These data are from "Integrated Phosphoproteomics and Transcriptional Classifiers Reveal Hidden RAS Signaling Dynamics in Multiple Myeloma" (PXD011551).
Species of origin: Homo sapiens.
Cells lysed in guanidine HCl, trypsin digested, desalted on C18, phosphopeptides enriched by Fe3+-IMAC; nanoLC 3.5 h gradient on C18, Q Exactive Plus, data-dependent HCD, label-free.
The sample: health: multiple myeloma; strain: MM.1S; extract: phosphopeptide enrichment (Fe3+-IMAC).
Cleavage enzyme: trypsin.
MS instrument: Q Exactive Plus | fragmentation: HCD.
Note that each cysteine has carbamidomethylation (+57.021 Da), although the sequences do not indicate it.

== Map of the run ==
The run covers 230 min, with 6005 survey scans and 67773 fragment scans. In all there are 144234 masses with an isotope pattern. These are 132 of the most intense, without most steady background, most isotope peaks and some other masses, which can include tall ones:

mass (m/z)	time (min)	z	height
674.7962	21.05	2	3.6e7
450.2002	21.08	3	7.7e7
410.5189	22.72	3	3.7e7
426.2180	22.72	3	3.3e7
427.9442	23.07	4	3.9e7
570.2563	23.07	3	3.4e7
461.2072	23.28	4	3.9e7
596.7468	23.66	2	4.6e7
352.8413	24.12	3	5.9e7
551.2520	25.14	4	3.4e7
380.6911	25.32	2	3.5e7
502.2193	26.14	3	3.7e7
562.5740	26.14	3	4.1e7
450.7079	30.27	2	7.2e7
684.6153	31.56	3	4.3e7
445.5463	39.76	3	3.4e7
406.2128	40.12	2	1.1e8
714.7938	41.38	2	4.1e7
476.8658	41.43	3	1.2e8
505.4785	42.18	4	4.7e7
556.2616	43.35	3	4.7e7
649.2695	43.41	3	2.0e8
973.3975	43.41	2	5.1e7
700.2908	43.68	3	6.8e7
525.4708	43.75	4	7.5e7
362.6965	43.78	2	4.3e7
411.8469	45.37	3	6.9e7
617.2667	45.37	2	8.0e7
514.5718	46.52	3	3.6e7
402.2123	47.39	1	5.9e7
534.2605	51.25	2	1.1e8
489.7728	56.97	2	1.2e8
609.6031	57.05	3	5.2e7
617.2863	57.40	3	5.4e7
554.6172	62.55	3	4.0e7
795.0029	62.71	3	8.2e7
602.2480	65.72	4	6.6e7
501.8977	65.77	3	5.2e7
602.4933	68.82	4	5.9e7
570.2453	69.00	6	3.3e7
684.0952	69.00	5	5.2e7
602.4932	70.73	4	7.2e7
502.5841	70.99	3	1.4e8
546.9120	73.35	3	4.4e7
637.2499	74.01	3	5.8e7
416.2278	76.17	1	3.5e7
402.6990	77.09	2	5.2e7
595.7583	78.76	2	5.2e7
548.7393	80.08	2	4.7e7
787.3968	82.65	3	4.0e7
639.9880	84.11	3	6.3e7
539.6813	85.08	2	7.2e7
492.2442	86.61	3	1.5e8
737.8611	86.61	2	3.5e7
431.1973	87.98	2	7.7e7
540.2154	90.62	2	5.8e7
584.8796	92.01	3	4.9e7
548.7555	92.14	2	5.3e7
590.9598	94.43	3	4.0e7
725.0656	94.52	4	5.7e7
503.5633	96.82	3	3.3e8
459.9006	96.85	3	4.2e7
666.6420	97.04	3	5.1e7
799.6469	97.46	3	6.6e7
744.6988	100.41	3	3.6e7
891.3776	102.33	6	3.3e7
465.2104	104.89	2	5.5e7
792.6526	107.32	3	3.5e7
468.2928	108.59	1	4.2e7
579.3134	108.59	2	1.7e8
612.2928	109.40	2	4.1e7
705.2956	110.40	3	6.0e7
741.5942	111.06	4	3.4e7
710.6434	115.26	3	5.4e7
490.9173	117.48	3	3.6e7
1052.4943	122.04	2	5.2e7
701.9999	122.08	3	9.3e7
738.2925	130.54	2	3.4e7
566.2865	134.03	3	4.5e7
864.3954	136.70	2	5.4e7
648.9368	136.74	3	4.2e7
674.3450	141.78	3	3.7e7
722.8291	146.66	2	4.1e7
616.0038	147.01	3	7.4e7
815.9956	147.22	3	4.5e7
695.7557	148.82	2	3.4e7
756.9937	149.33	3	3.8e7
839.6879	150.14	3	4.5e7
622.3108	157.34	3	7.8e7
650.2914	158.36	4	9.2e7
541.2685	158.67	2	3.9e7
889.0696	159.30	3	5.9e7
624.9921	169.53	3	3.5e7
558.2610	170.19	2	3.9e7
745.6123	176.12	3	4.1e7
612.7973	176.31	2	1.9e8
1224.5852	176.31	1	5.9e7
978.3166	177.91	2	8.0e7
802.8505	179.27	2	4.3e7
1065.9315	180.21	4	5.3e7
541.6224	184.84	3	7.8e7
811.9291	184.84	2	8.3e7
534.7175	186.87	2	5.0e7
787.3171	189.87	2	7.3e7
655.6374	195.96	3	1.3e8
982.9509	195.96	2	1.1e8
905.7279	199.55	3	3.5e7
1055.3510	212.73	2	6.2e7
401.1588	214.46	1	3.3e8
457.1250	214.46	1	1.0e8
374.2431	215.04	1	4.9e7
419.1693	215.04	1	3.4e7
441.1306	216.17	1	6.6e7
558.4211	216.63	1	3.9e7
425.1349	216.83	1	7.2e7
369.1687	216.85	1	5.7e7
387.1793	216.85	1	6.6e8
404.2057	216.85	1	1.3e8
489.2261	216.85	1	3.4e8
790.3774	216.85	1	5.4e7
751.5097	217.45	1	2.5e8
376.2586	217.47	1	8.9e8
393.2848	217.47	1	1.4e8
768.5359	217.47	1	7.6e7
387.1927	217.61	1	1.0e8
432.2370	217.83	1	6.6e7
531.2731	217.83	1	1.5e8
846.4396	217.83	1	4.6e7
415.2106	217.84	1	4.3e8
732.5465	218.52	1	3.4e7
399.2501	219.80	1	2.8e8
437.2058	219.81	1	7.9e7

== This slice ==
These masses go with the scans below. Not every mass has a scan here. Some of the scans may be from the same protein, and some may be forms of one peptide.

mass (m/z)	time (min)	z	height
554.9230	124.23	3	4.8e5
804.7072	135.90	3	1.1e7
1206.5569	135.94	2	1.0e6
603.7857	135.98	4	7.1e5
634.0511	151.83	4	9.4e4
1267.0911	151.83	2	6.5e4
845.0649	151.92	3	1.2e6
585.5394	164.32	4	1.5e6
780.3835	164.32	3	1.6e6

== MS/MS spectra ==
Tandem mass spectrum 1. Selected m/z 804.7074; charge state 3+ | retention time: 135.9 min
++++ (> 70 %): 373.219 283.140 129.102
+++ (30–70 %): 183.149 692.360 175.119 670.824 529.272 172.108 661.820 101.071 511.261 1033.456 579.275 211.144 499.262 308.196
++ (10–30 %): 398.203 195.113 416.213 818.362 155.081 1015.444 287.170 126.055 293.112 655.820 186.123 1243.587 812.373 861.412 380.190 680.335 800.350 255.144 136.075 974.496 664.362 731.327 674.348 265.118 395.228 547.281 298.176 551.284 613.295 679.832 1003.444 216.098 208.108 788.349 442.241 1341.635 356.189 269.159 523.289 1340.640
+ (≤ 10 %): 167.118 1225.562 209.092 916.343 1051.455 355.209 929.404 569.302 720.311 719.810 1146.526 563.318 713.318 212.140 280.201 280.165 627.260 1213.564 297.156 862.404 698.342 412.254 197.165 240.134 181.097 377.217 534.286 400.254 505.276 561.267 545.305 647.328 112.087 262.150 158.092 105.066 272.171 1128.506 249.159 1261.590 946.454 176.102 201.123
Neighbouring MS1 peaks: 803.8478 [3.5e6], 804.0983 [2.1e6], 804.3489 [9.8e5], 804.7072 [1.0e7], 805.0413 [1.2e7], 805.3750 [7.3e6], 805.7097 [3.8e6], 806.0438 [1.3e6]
Putative peptide: TGKEYIPGQPPLSQSSDSS(+79.97)PTR
Confidence in the match: 85%
Lower-ranked matches: TGKEYIPGQPPLSQSS(+79.97)DSSPTR (prob. 5%)
The doubt is over which residue is modified.
Source protein: Bifunctional glutamate/proline--tRNA ligase (EPRS1, P07814)
Ions assigned for the leading candidate: 101.071 immonium Q | 112.087 immonium R-NH3 | 136.075 immonium Y | 158.092 y1-NH3 | 175.119 y1 | 269.159 b3-H2O | 280.165 int PLS-H2O | 283.140 int PGQ | 287.170 b3 | 298.176 int PLS | 308.196 int PPL | 355.209 y3-H2O | 356.189 y3-NH3 | 373.219 y3 | 380.190 int PGQP | 395.228 int PPLS | 398.203 b4-H2O | 416.213 b4 | 442.241 y4-H3PO4 | 523.289 int PPLSQ | 529.272 y5-H3PO4 | 551.284 a5 | 561.267 b5-H2O | 579.275 b5 | 664.362 a6 | 670.824 y13-H3PO4++ | 674.348 b6-H2O | 692.360 b6 | 719.810 y13++ | 720.311 y13++ isotope | 731.327 y7-H3PO4 | 818.362 y8-H3PO4 | 916.343 y8 | 974.496 b9 | 1033.456 y10-H3PO4 | 1146.526 y11-H3PO4 | 1243.587 y12-H3PO4 | 1340.640 y13-H3PO4 | 1341.635 y13-H3PO4 isotope

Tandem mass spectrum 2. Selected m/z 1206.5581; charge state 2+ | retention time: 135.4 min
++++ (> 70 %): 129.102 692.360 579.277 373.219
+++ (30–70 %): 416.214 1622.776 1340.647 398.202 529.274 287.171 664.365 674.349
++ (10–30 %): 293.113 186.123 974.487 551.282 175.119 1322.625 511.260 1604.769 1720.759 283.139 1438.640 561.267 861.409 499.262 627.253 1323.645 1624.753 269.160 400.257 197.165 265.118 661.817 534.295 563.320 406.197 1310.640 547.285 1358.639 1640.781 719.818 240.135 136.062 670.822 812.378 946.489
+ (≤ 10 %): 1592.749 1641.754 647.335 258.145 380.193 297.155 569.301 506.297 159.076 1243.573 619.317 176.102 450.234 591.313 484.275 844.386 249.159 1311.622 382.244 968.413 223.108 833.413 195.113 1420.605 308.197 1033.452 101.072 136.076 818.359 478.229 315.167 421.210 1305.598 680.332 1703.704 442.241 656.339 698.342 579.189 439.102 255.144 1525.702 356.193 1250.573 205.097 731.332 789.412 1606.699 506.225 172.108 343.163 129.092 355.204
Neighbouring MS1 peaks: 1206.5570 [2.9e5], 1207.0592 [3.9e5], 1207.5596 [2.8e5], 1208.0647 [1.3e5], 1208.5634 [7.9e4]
Same neutral mass as scan 1, at another charge and at about the same time. Recurring here: that scan's b3, b4, b5, b6, b9, y1, y3 and y13++.
Putative peptide: TGKEYIPGQPPLSQSSDSS(+79.97)PTR
Confidence in the match: 95%
Source protein: Bifunctional glutamate/proline--tRNA ligase (EPRS1, P07814)
Ions assigned: 101.072 immonium Q | 136.076 immonium Y | 159.076 b2 | 175.119 y1 | 186.123 int GK | 195.113 int PP | 240.135 int KE-H2O | 258.145 int KE | 265.118 int EY-CO | 269.160 b3-H2O | 283.139 int PGQ | 287.171 b3 | 293.113 int EY | 297.155 int GKE-H2O | 308.197 int PPL | 315.167 int GKE | 355.204 y3-H2O | 356.193 y3-NH3 | 373.219 y3 | 380.193 int PGQP | 398.202 b4-H2O | 406.197 int EYI | 416.214 b4 | 421.210 int KEY | 442.241 y4-H3PO4 | 478.229 int GKEY | 529.274 y5-H3PO4 | 534.295 int KEYI | 551.282 a5 | 561.267 b5-H2O | 579.277 b5 | 627.253 y5 | 664.365 a6 | 670.822 y13-H3PO4++ | 674.349 b6-H2O | 692.360 b6 | 719.818 y13++ | 731.332 y7-H3PO4 | 789.412 b7 | 818.359 y8-H3PO4 | 974.487 b9 | 1033.452 y10-H3PO4 | 1340.647 y13-H3PO4 | 1420.605 y13-H2O | 1622.776 y16-H3PO4 | 1720.759 y16

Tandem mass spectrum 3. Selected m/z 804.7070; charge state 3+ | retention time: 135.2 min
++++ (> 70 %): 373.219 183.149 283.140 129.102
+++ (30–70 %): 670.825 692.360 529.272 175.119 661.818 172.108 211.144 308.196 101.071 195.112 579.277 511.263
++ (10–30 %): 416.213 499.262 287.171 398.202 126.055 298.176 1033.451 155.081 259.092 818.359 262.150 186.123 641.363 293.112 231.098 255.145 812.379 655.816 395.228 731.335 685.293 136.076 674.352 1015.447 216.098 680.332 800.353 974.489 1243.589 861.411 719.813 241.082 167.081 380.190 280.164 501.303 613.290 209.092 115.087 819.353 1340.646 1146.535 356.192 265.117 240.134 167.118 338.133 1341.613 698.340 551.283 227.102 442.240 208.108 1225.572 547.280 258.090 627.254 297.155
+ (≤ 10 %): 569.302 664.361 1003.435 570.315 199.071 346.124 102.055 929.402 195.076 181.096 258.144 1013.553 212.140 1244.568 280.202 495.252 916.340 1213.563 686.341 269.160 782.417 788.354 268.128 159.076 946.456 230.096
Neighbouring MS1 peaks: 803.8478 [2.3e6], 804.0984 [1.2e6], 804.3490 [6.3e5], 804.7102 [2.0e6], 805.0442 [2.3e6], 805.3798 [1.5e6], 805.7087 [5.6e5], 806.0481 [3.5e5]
Same precursor as scan 1. Recurring here: that scan's b4, b5, b6, b9, y1, y3, y8 and y13++.
Putative peptide: TGKEYIPGQPPLSQSSDSS(+79.97)PTR
Confidence in the match: 90%
Lower-ranked matches: TGKEYIPGQPPLSQSSDS(+79.97)SPTR (prob. 5%)
The doubt is over which residue is modified.
Source protein: Bifunctional glutamate/proline--tRNA ligase (EPRS1, P07814)
Ions assigned for the leading candidate: 101.071 immonium Q | 102.055 immonium E | 136.076 immonium Y | 159.076 b2 | 175.119 y1 | 269.160 b3-H2O | 280.164 int PLS-H2O | 283.140 int PGQ | 287.171 b3 | 298.176 int PLS | 308.196 int PPL | 356.192 y3-NH3 | 373.219 y3 | 380.190 int PGQP | 395.228 int PPLS | 398.202 b4-H2O | 416.213 b4 | 442.240 y4-H3PO4 | 529.272 y5-H3PO4 | 551.283 a5 | 579.277 b5 | 627.254 y5 | 664.361 a6 | 670.825 y13-H3PO4++ | 674.352 b6-H2O | 692.360 b6 | 719.813 y13++ | 731.335 y7-H3PO4 | 818.359 y8-H3PO4 | 916.340 y8 | 974.489 b9 | 1033.451 y10-H3PO4 | 1146.535 y11-H3PO4 | 1243.589 y12-H3PO4 | 1340.646 y13-H3PO4

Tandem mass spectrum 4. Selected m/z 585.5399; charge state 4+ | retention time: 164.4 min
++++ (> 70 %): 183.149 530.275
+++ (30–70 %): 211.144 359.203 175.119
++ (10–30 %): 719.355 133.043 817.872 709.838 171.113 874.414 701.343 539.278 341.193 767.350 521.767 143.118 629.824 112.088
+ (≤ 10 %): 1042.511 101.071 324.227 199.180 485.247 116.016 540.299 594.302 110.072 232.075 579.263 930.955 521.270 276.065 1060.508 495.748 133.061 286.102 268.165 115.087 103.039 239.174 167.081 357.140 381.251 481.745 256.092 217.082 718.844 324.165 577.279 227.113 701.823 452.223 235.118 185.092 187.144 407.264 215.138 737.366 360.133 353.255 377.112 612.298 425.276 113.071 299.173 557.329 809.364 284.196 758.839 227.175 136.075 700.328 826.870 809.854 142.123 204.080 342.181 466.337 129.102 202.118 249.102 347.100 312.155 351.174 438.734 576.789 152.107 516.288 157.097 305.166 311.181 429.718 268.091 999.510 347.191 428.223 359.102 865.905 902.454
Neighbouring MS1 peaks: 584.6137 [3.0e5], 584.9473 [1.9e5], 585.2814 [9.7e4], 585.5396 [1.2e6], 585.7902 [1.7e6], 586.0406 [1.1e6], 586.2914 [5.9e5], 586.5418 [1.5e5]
Putative peptide: LGLPLLTDCAQPSRPHGS(+79.97)PSR
Confidence in the match: 95%
Source protein: RNA polymerase II elongation factor ELL (ELL, P55199)
Ions assigned: 101.071 immonium Q | 110.072 immonium H | 112.088 immonium R-NH3 | 133.043 immonium C(cam) | 143.118 a2 | 157.097 int PS-CO | 167.081 int PS-H2O | 171.113 b2 | 175.119 y1 | 183.149 int LP-CO | 185.092 int PS | 187.144 int LT-CO | 199.180 int LL-CO | 204.080 int CA-CO | 211.144 int LP | 215.138 int LT | 217.082 int TD | 227.175 int LL | 232.075 int CA | 235.118 int PH | 268.165 int GLP | 276.065 int DC | 284.196 b3 | 324.227 int LPL | 341.193 y3-H2O | 342.181 y3-NH3 | 347.100 int DCA | 353.255 a4 | 359.102 int TDC-H2O | 359.203 y3 | 360.133 int CAQ | 377.112 int TDC | 381.251 b4 | 425.276 int PLLT | 428.223 y4-H3PO4 | 481.745 y9-H3PO4++ | 485.247 y5-H3PO4 | 530.275 y10-H3PO4++ | 540.299 int PLLTD | 579.263 y10++ | 594.302 y11-H3PO4++ | 629.824 y12-H3PO4++ | 700.328 int PLLTDC | 709.838 y13-H3PO4++ | 719.355 y7-H3PO4 | 767.350 y14-H3PO4++ | 817.872 y15-H3PO4++ | 874.414 y16-H3PO4++ | 930.955 y17-H3PO4++

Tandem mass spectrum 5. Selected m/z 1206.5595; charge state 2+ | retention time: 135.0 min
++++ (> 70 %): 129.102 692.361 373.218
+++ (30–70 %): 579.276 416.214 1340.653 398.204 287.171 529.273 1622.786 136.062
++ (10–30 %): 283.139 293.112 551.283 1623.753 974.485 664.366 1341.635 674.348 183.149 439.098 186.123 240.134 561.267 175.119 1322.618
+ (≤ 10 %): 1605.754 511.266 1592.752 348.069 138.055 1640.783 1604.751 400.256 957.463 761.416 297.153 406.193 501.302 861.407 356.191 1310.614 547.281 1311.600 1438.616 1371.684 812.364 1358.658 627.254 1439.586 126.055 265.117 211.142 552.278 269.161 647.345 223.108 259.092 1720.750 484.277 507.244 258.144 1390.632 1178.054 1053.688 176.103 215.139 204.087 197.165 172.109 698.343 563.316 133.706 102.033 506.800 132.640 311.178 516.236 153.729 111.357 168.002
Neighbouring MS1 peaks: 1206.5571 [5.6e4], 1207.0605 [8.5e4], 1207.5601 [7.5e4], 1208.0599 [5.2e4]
Same precursor as scan 2 and at about the same time. The peaks in common include scan 2's b4, b5, b6, b9, y1, y3, y5 and y16.
Putative peptide: TGKEYIPGQPPLSQSSDSS(+79.97)PTR
Confidence in the match: 75%
Lower-ranked matches: TGKEYIPGQPPLSQSSDS(+79.97)SPTR (prob. 5%)
The doubt is over which residue is modified.
Source protein: Bifunctional glutamate/proline--tRNA ligase (EPRS1, P07814), if the peptide is right
Ions assigned for the leading candidate: 175.119 y1 | 183.149 int IP-CO | 186.123 int GK | 211.142 int IP | 240.134 int KE-H2O | 258.144 int KE | 265.117 int EY-CO | 269.161 b3-H2O | 283.139 int PGQ | 287.171 b3 | 293.112 int EY | 356.191 y3-NH3 | 373.218 y3 | 398.204 b4-H2O | 416.214 b4 | 529.273 y5-H3PO4 | 551.283 a5 | 561.267 b5-H2O | 579.276 b5 | 627.254 y5 | 664.366 a6 | 674.348 b6-H2O | 692.361 b6 | 957.463 b9-NH3 | 974.485 b9 | 1340.653 y13-H3PO4 | 1438.616 y13 | 1622.786 y16-H3PO4 | 1720.750 y16

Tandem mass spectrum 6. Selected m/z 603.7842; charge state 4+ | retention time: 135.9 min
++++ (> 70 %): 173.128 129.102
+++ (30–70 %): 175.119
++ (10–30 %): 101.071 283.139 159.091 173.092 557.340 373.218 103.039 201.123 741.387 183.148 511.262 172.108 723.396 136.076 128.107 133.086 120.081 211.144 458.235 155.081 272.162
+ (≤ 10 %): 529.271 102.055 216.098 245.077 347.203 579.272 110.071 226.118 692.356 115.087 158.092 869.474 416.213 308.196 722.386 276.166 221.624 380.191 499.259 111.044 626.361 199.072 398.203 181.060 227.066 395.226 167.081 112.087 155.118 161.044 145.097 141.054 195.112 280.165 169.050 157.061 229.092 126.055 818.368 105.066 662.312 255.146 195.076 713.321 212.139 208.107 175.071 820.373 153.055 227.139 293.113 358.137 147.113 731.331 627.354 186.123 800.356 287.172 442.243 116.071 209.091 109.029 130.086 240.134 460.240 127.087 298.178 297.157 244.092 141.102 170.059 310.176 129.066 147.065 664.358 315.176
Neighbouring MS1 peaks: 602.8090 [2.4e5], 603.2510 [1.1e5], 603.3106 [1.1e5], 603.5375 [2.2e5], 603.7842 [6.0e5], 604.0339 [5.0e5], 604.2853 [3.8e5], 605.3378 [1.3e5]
The same neutral mass as scan 2, in a different charge state and at about the same time. Recurring here: that scan's b3, b4, b5, b6, y1 and y3.
Putative peptide: TGKEYIPGQPPLSQSSDSS(+79.97)PTR
Confidence in the match: 80%
Source protein: Bifunctional glutamate/proline--tRNA ligase (EPRS1, P07814), if the peptide is right
Ions assigned: 101.071 immonium Q | 102.055 immonium E | 112.087 immonium R-NH3 | 136.076 immonium Y | 158.092 y1-NH3 | 175.119 y1 | 221.624 y4-H3PO4++ | 276.166 y2 | 287.172 b3 | 373.218 y3 | 398.203 b4-H2O | 416.213 b4 | 442.243 y4-H3PO4 | 529.271 y5-H3PO4 | 579.272 b5 | 692.356 b6 | 731.331 y7-H3PO4 | 818.368 y8-H3PO4

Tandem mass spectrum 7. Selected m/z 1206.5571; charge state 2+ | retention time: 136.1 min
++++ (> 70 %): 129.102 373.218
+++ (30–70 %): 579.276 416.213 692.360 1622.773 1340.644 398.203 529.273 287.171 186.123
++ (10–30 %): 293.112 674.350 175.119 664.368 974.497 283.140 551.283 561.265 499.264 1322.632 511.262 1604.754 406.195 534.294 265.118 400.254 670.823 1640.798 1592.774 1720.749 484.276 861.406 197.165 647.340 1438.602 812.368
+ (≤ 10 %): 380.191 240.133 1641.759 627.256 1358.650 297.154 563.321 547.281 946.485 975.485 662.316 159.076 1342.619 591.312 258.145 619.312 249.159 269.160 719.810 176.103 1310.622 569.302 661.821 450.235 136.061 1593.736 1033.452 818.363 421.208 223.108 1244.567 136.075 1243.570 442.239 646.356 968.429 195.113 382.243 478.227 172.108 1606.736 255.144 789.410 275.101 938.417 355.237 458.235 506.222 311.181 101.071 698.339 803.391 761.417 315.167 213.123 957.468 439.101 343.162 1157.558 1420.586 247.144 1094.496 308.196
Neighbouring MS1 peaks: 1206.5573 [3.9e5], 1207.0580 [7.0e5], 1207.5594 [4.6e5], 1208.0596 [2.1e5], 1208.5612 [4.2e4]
The same neutral mass as scan 3, at another charge. The peaks in common include scan 3's b3, b4, b5, b6, b9, y1, y3 and y13++.
Putative peptide: TGKEYIPGQPPLSQSSDSS(+79.97)PTR
Confidence in the match: 90%
Source protein: Bifunctional glutamate/proline--tRNA ligase (EPRS1, P07814)
Ions assigned: 101.071 immonium Q | 136.075 immonium Y | 159.076 b2 | 175.119 y1 | 186.123 int GK | 195.113 int PP | 240.133 int KE-H2O | 258.145 int KE | 265.118 int EY-CO | 269.160 b3-H2O | 275.101 int EY-H2O | 283.140 int PGQ | 287.171 b3 | 293.112 int EY | 297.154 int GKE-H2O | 308.196 int PPL | 315.167 int GKE | 373.218 y3 | 380.191 int PGQP | 398.203 b4-H2O | 406.195 int EYI | 416.213 b4 | 421.208 int KEY | 442.239 y4-H3PO4 | 478.227 int GKEY | 529.273 y5-H3PO4 | 534.294 int KEYI | 551.283 a5 | 561.265 b5-H2O | 579.276 b5 | 664.368 a6 | 670.823 y13-H3PO4++ | 674.350 b6-H2O | 692.360 b6 | 719.810 y13++ | 761.417 a7 | 789.410 b7 | 818.363 y8-H3PO4 | 957.468 b9-NH3 | 974.497 b9 | 1033.452 y10-H3PO4 | 1157.558 parent-H3PO4++ | 1340.644 y13-H3PO4 | 1622.773 y16-H3PO4 | 1720.749 y16

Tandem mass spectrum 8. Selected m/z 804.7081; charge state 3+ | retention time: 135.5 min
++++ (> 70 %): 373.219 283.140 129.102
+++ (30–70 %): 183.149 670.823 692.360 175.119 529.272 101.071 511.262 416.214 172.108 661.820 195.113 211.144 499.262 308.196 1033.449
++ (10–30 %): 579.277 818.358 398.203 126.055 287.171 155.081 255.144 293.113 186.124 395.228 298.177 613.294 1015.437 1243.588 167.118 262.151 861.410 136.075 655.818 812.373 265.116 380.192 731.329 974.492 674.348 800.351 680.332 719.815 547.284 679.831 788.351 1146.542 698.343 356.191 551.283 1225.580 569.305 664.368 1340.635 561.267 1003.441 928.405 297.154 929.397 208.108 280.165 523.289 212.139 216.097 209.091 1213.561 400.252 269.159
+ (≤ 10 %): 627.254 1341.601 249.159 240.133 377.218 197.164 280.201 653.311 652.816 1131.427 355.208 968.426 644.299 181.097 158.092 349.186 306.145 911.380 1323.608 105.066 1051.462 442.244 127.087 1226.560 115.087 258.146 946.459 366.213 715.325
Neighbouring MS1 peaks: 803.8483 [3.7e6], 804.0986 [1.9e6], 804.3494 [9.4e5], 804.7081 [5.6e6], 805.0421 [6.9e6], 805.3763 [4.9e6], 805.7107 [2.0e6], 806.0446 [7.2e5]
The same neutral mass as scan 2, at another charge and at about the same time. Recurring here: scan 2's b4, b5, b6, b9, y1, y3, y5 and y13++.
Putative peptide: TGKEYIPGQPPLSQSSDSS(+79.97)PTR
Confidence in the match: 90%
Lower-ranked matches: TGKEYIPGQPPLSQSSDS(+79.97)SPTR (prob. 5%)
The doubt is over which residue is modified.
Source protein: Bifunctional glutamate/proline--tRNA ligase (EPRS1, P07814)
Ions assigned for the leading candidate: 101.071 immonium Q | 136.075 immonium Y | 158.092 y1-NH3 | 175.119 y1 | 269.159 b3-H2O | 280.165 int PLS-H2O | 283.140 int PGQ | 287.171 b3 | 298.177 int PLS | 308.196 int PPL | 355.208 y3-H2O | 356.191 y3-NH3 | 373.219 y3 | 380.192 int PGQP | 395.228 int PPLS | 398.203 b4-H2O | 416.214 b4 | 442.244 y4-H3PO4 | 523.289 int PPLSQ | 529.272 y5-H3PO4 | 551.283 a5 | 561.267 b5-H2O | 579.277 b5 | 627.254 y5 | 644.299 y6-H3PO4 | 664.368 a6 | 670.823 y13-H3PO4++ | 674.348 b6-H2O | 692.360 b6 | 719.815 y13++ | 731.329 y7-H3PO4 | 818.358 y8-H3PO4 | 974.492 b9 | 1033.449 y10-H3PO4 | 1131.427 y10 | 1146.542 y11-H3PO4 | 1243.588 y12-H3PO4 | 1340.635 y13-H3PO4

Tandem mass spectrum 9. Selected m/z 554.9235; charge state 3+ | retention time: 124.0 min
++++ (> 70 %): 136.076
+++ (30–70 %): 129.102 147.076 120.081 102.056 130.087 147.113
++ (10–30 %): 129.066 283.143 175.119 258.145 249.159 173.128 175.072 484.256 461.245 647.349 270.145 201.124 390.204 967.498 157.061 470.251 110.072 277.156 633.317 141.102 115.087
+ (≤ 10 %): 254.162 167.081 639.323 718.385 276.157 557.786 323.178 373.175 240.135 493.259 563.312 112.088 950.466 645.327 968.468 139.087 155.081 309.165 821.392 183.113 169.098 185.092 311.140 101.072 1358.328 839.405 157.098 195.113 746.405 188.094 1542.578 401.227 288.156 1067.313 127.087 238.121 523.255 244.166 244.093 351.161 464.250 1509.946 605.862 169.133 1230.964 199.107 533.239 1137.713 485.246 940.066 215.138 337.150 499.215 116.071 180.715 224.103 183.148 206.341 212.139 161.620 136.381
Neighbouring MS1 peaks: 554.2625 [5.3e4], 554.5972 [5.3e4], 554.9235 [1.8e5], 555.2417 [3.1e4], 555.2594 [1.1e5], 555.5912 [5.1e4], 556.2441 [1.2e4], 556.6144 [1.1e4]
Putative peptide: SSLYFPRS(+79.97)PSANEK
Confidence in the match: 98%
Source protein: F-BAR and double SH3 domains protein 2 (FCHSD2, O94868)
Ions assigned: 102.056 immonium E | 112.088 immonium R-NH3 | 120.081 immonium F | 129.102 y1-H2O | 130.087 y1-NH3 | 136.076 immonium Y | 147.076 a2 | 147.113 y1 | 157.061 b2-H2O | 157.098 int PS-CO | 167.081 int PS-H2O | 173.128 int SL-CO | 175.072 b2 | 183.113 int SL-H2O | 185.092 int PS | 201.124 int SL | 244.093 int NE | 249.159 int LY-CO | 254.162 int PR | 258.145 y2-H2O | 270.145 b3-H2O | 276.157 y2 | 277.156 int LY | 283.143 int YF-CO | 288.156 b3 | 311.140 int YF | 373.175 y3-NH3 | 390.204 y3 | 484.256 y9-H3PO4++ | 499.215 int PSANE | 533.239 y9++ | 557.786 y10-H3PO4++ | 639.323 y11-H3PO4++ | 645.327 y6 | 967.498 y9-H3PO4

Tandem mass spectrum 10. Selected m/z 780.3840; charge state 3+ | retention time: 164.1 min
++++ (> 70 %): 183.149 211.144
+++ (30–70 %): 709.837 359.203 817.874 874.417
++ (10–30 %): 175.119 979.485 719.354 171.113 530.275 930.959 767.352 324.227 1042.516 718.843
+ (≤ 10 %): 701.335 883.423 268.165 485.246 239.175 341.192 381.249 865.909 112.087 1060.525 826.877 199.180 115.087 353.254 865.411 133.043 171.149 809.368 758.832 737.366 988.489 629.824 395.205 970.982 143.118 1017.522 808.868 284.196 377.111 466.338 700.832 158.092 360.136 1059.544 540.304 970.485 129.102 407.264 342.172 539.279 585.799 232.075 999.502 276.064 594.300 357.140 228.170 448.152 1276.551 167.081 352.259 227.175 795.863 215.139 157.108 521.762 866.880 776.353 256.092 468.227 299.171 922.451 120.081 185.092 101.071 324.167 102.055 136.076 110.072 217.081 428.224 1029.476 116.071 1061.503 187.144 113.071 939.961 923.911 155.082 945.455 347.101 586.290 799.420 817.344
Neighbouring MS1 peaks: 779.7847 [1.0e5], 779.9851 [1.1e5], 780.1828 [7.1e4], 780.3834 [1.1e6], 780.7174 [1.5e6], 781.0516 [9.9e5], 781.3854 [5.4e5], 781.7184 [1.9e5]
Same neutral mass as scan 4, at another charge and at about the same time. Recurring here: that scan's b2, b3, b4, y1 and y3.
Putative peptide: LGLPLLTDCAQPSRPHGS(+79.97)PSR
Confidence in the match: 98%
Source protein: RNA polymerase II elongation factor ELL (ELL, P55199)
Ions assigned: 101.071 immonium Q | 110.072 immonium H | 112.087 immonium R-NH3 | 133.043 immonium C(cam) | 143.118 a2 | 157.108 y1-H2O | 158.092 y1-NH3 | 167.081 int PS-H2O | 171.113 b2 | 175.119 y1 | 183.149 int LP-CO | 185.092 int PS | 187.144 int LT-CO | 199.180 int LL-CO | 211.144 int LP | 215.139 int LT | 217.081 int TD | 227.175 int LL | 232.075 int CA | 268.165 int GLP | 276.064 int DC | 284.196 b3 | 324.227 int LPL | 341.192 y3-H2O | 347.101 int DCA | 353.254 a4 | 359.203 y3 | 360.136 int CAQ | 377.111 int TDC | 381.249 b4 | 428.224 y4-H3PO4 | 448.152 int TDCA | 485.246 y5-H3PO4 | 530.275 y10-H3PO4++ | 540.304 int PLLTD | 594.300 y11-H3PO4++ | 629.824 y12-H3PO4++ | 709.837 y13-H3PO4++ | 719.354 y7-H3PO4 | 758.832 y13++ | 767.352 y14-H3PO4++ | 817.874 y15-H3PO4++ | 874.417 y16-H3PO4++ | 930.959 y17-H3PO4++ | 979.485 y18-H3PO4++ | 1059.544 y10-H3PO4

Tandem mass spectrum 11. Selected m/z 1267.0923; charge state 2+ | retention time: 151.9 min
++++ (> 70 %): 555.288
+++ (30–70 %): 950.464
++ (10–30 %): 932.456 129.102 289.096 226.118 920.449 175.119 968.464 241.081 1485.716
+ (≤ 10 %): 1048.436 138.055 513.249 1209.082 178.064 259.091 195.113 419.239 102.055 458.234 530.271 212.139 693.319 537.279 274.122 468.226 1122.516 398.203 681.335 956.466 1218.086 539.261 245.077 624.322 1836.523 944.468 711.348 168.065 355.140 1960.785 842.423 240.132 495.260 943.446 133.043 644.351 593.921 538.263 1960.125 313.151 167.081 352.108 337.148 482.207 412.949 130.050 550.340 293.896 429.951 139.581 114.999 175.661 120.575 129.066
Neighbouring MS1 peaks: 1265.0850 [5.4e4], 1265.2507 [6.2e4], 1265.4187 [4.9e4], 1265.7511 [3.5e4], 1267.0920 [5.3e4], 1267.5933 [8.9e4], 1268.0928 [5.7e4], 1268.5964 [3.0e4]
Putative peptide: KLCQPQSTGSLLGDPAASS(+79.97)PPGER
Confidence in the match: 85%
Source protein: RNA polymerase II elongation factor ELL (ELL, P55199)
Ions assigned: 102.055 immonium E | 133.043 immonium C(cam) | 175.119 y1 | 195.113 int PP | 226.118 int QP | 240.132 int PAA | 274.122 int LC | 289.096 int CQ | 313.151 int PQS | 458.234 y4 | 513.249 b4-NH3 | 530.271 b4 | 537.279 y5-H2O | 538.263 y5-NH3 | 555.288 y5 | 624.322 y6-H3PO4 | 711.348 y7-H3PO4 | 842.423 b7 | 950.464 y10-H3PO4 | 1048.436 y10 | 1122.516 y12-H3PO4 | 1218.086 parent-H3PO4++ | 1485.716 b14

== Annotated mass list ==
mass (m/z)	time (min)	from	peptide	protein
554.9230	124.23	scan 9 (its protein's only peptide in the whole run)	SSLYFPRS(+79.97)PSANEK	FCHSD2 (rests on one peptide)
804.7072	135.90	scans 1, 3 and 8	TGKEYIPGQPPLSQSSDSS(+79.97)PTR (site uncertain)	EPRS1
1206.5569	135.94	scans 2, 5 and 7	TGKEYIPGQPPLSQSSDSS(+79.97)PTR	EPRS1
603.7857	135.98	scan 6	TGKEYIPGQPPLSQSSDSS(+79.97)PTR (uncertain)	EPRS1, if the peptide is right
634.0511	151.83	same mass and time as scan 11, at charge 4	KLCQPQSTGSLLGDPAASS(+79.97)PPGER	ELL
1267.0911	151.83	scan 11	KLCQPQSTGSLLGDPAASS(+79.97)PPGER	ELL
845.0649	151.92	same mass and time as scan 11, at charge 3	KLCQPQSTGSLLGDPAASS(+79.97)PPGER	ELL
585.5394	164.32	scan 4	LGLPLLTDCAQPSRPHGS(+79.97)PSR	ELL
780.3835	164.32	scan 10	LGLPLLTDCAQPSRPHGS(+79.97)PSR	ELL

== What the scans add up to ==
- Scans 4, 10 and 11: 2 peptides of RNA polymerase II elongation factor ELL (ELL, P55199). These scans cover residues 291-314 and 425-445 of its 621 residues.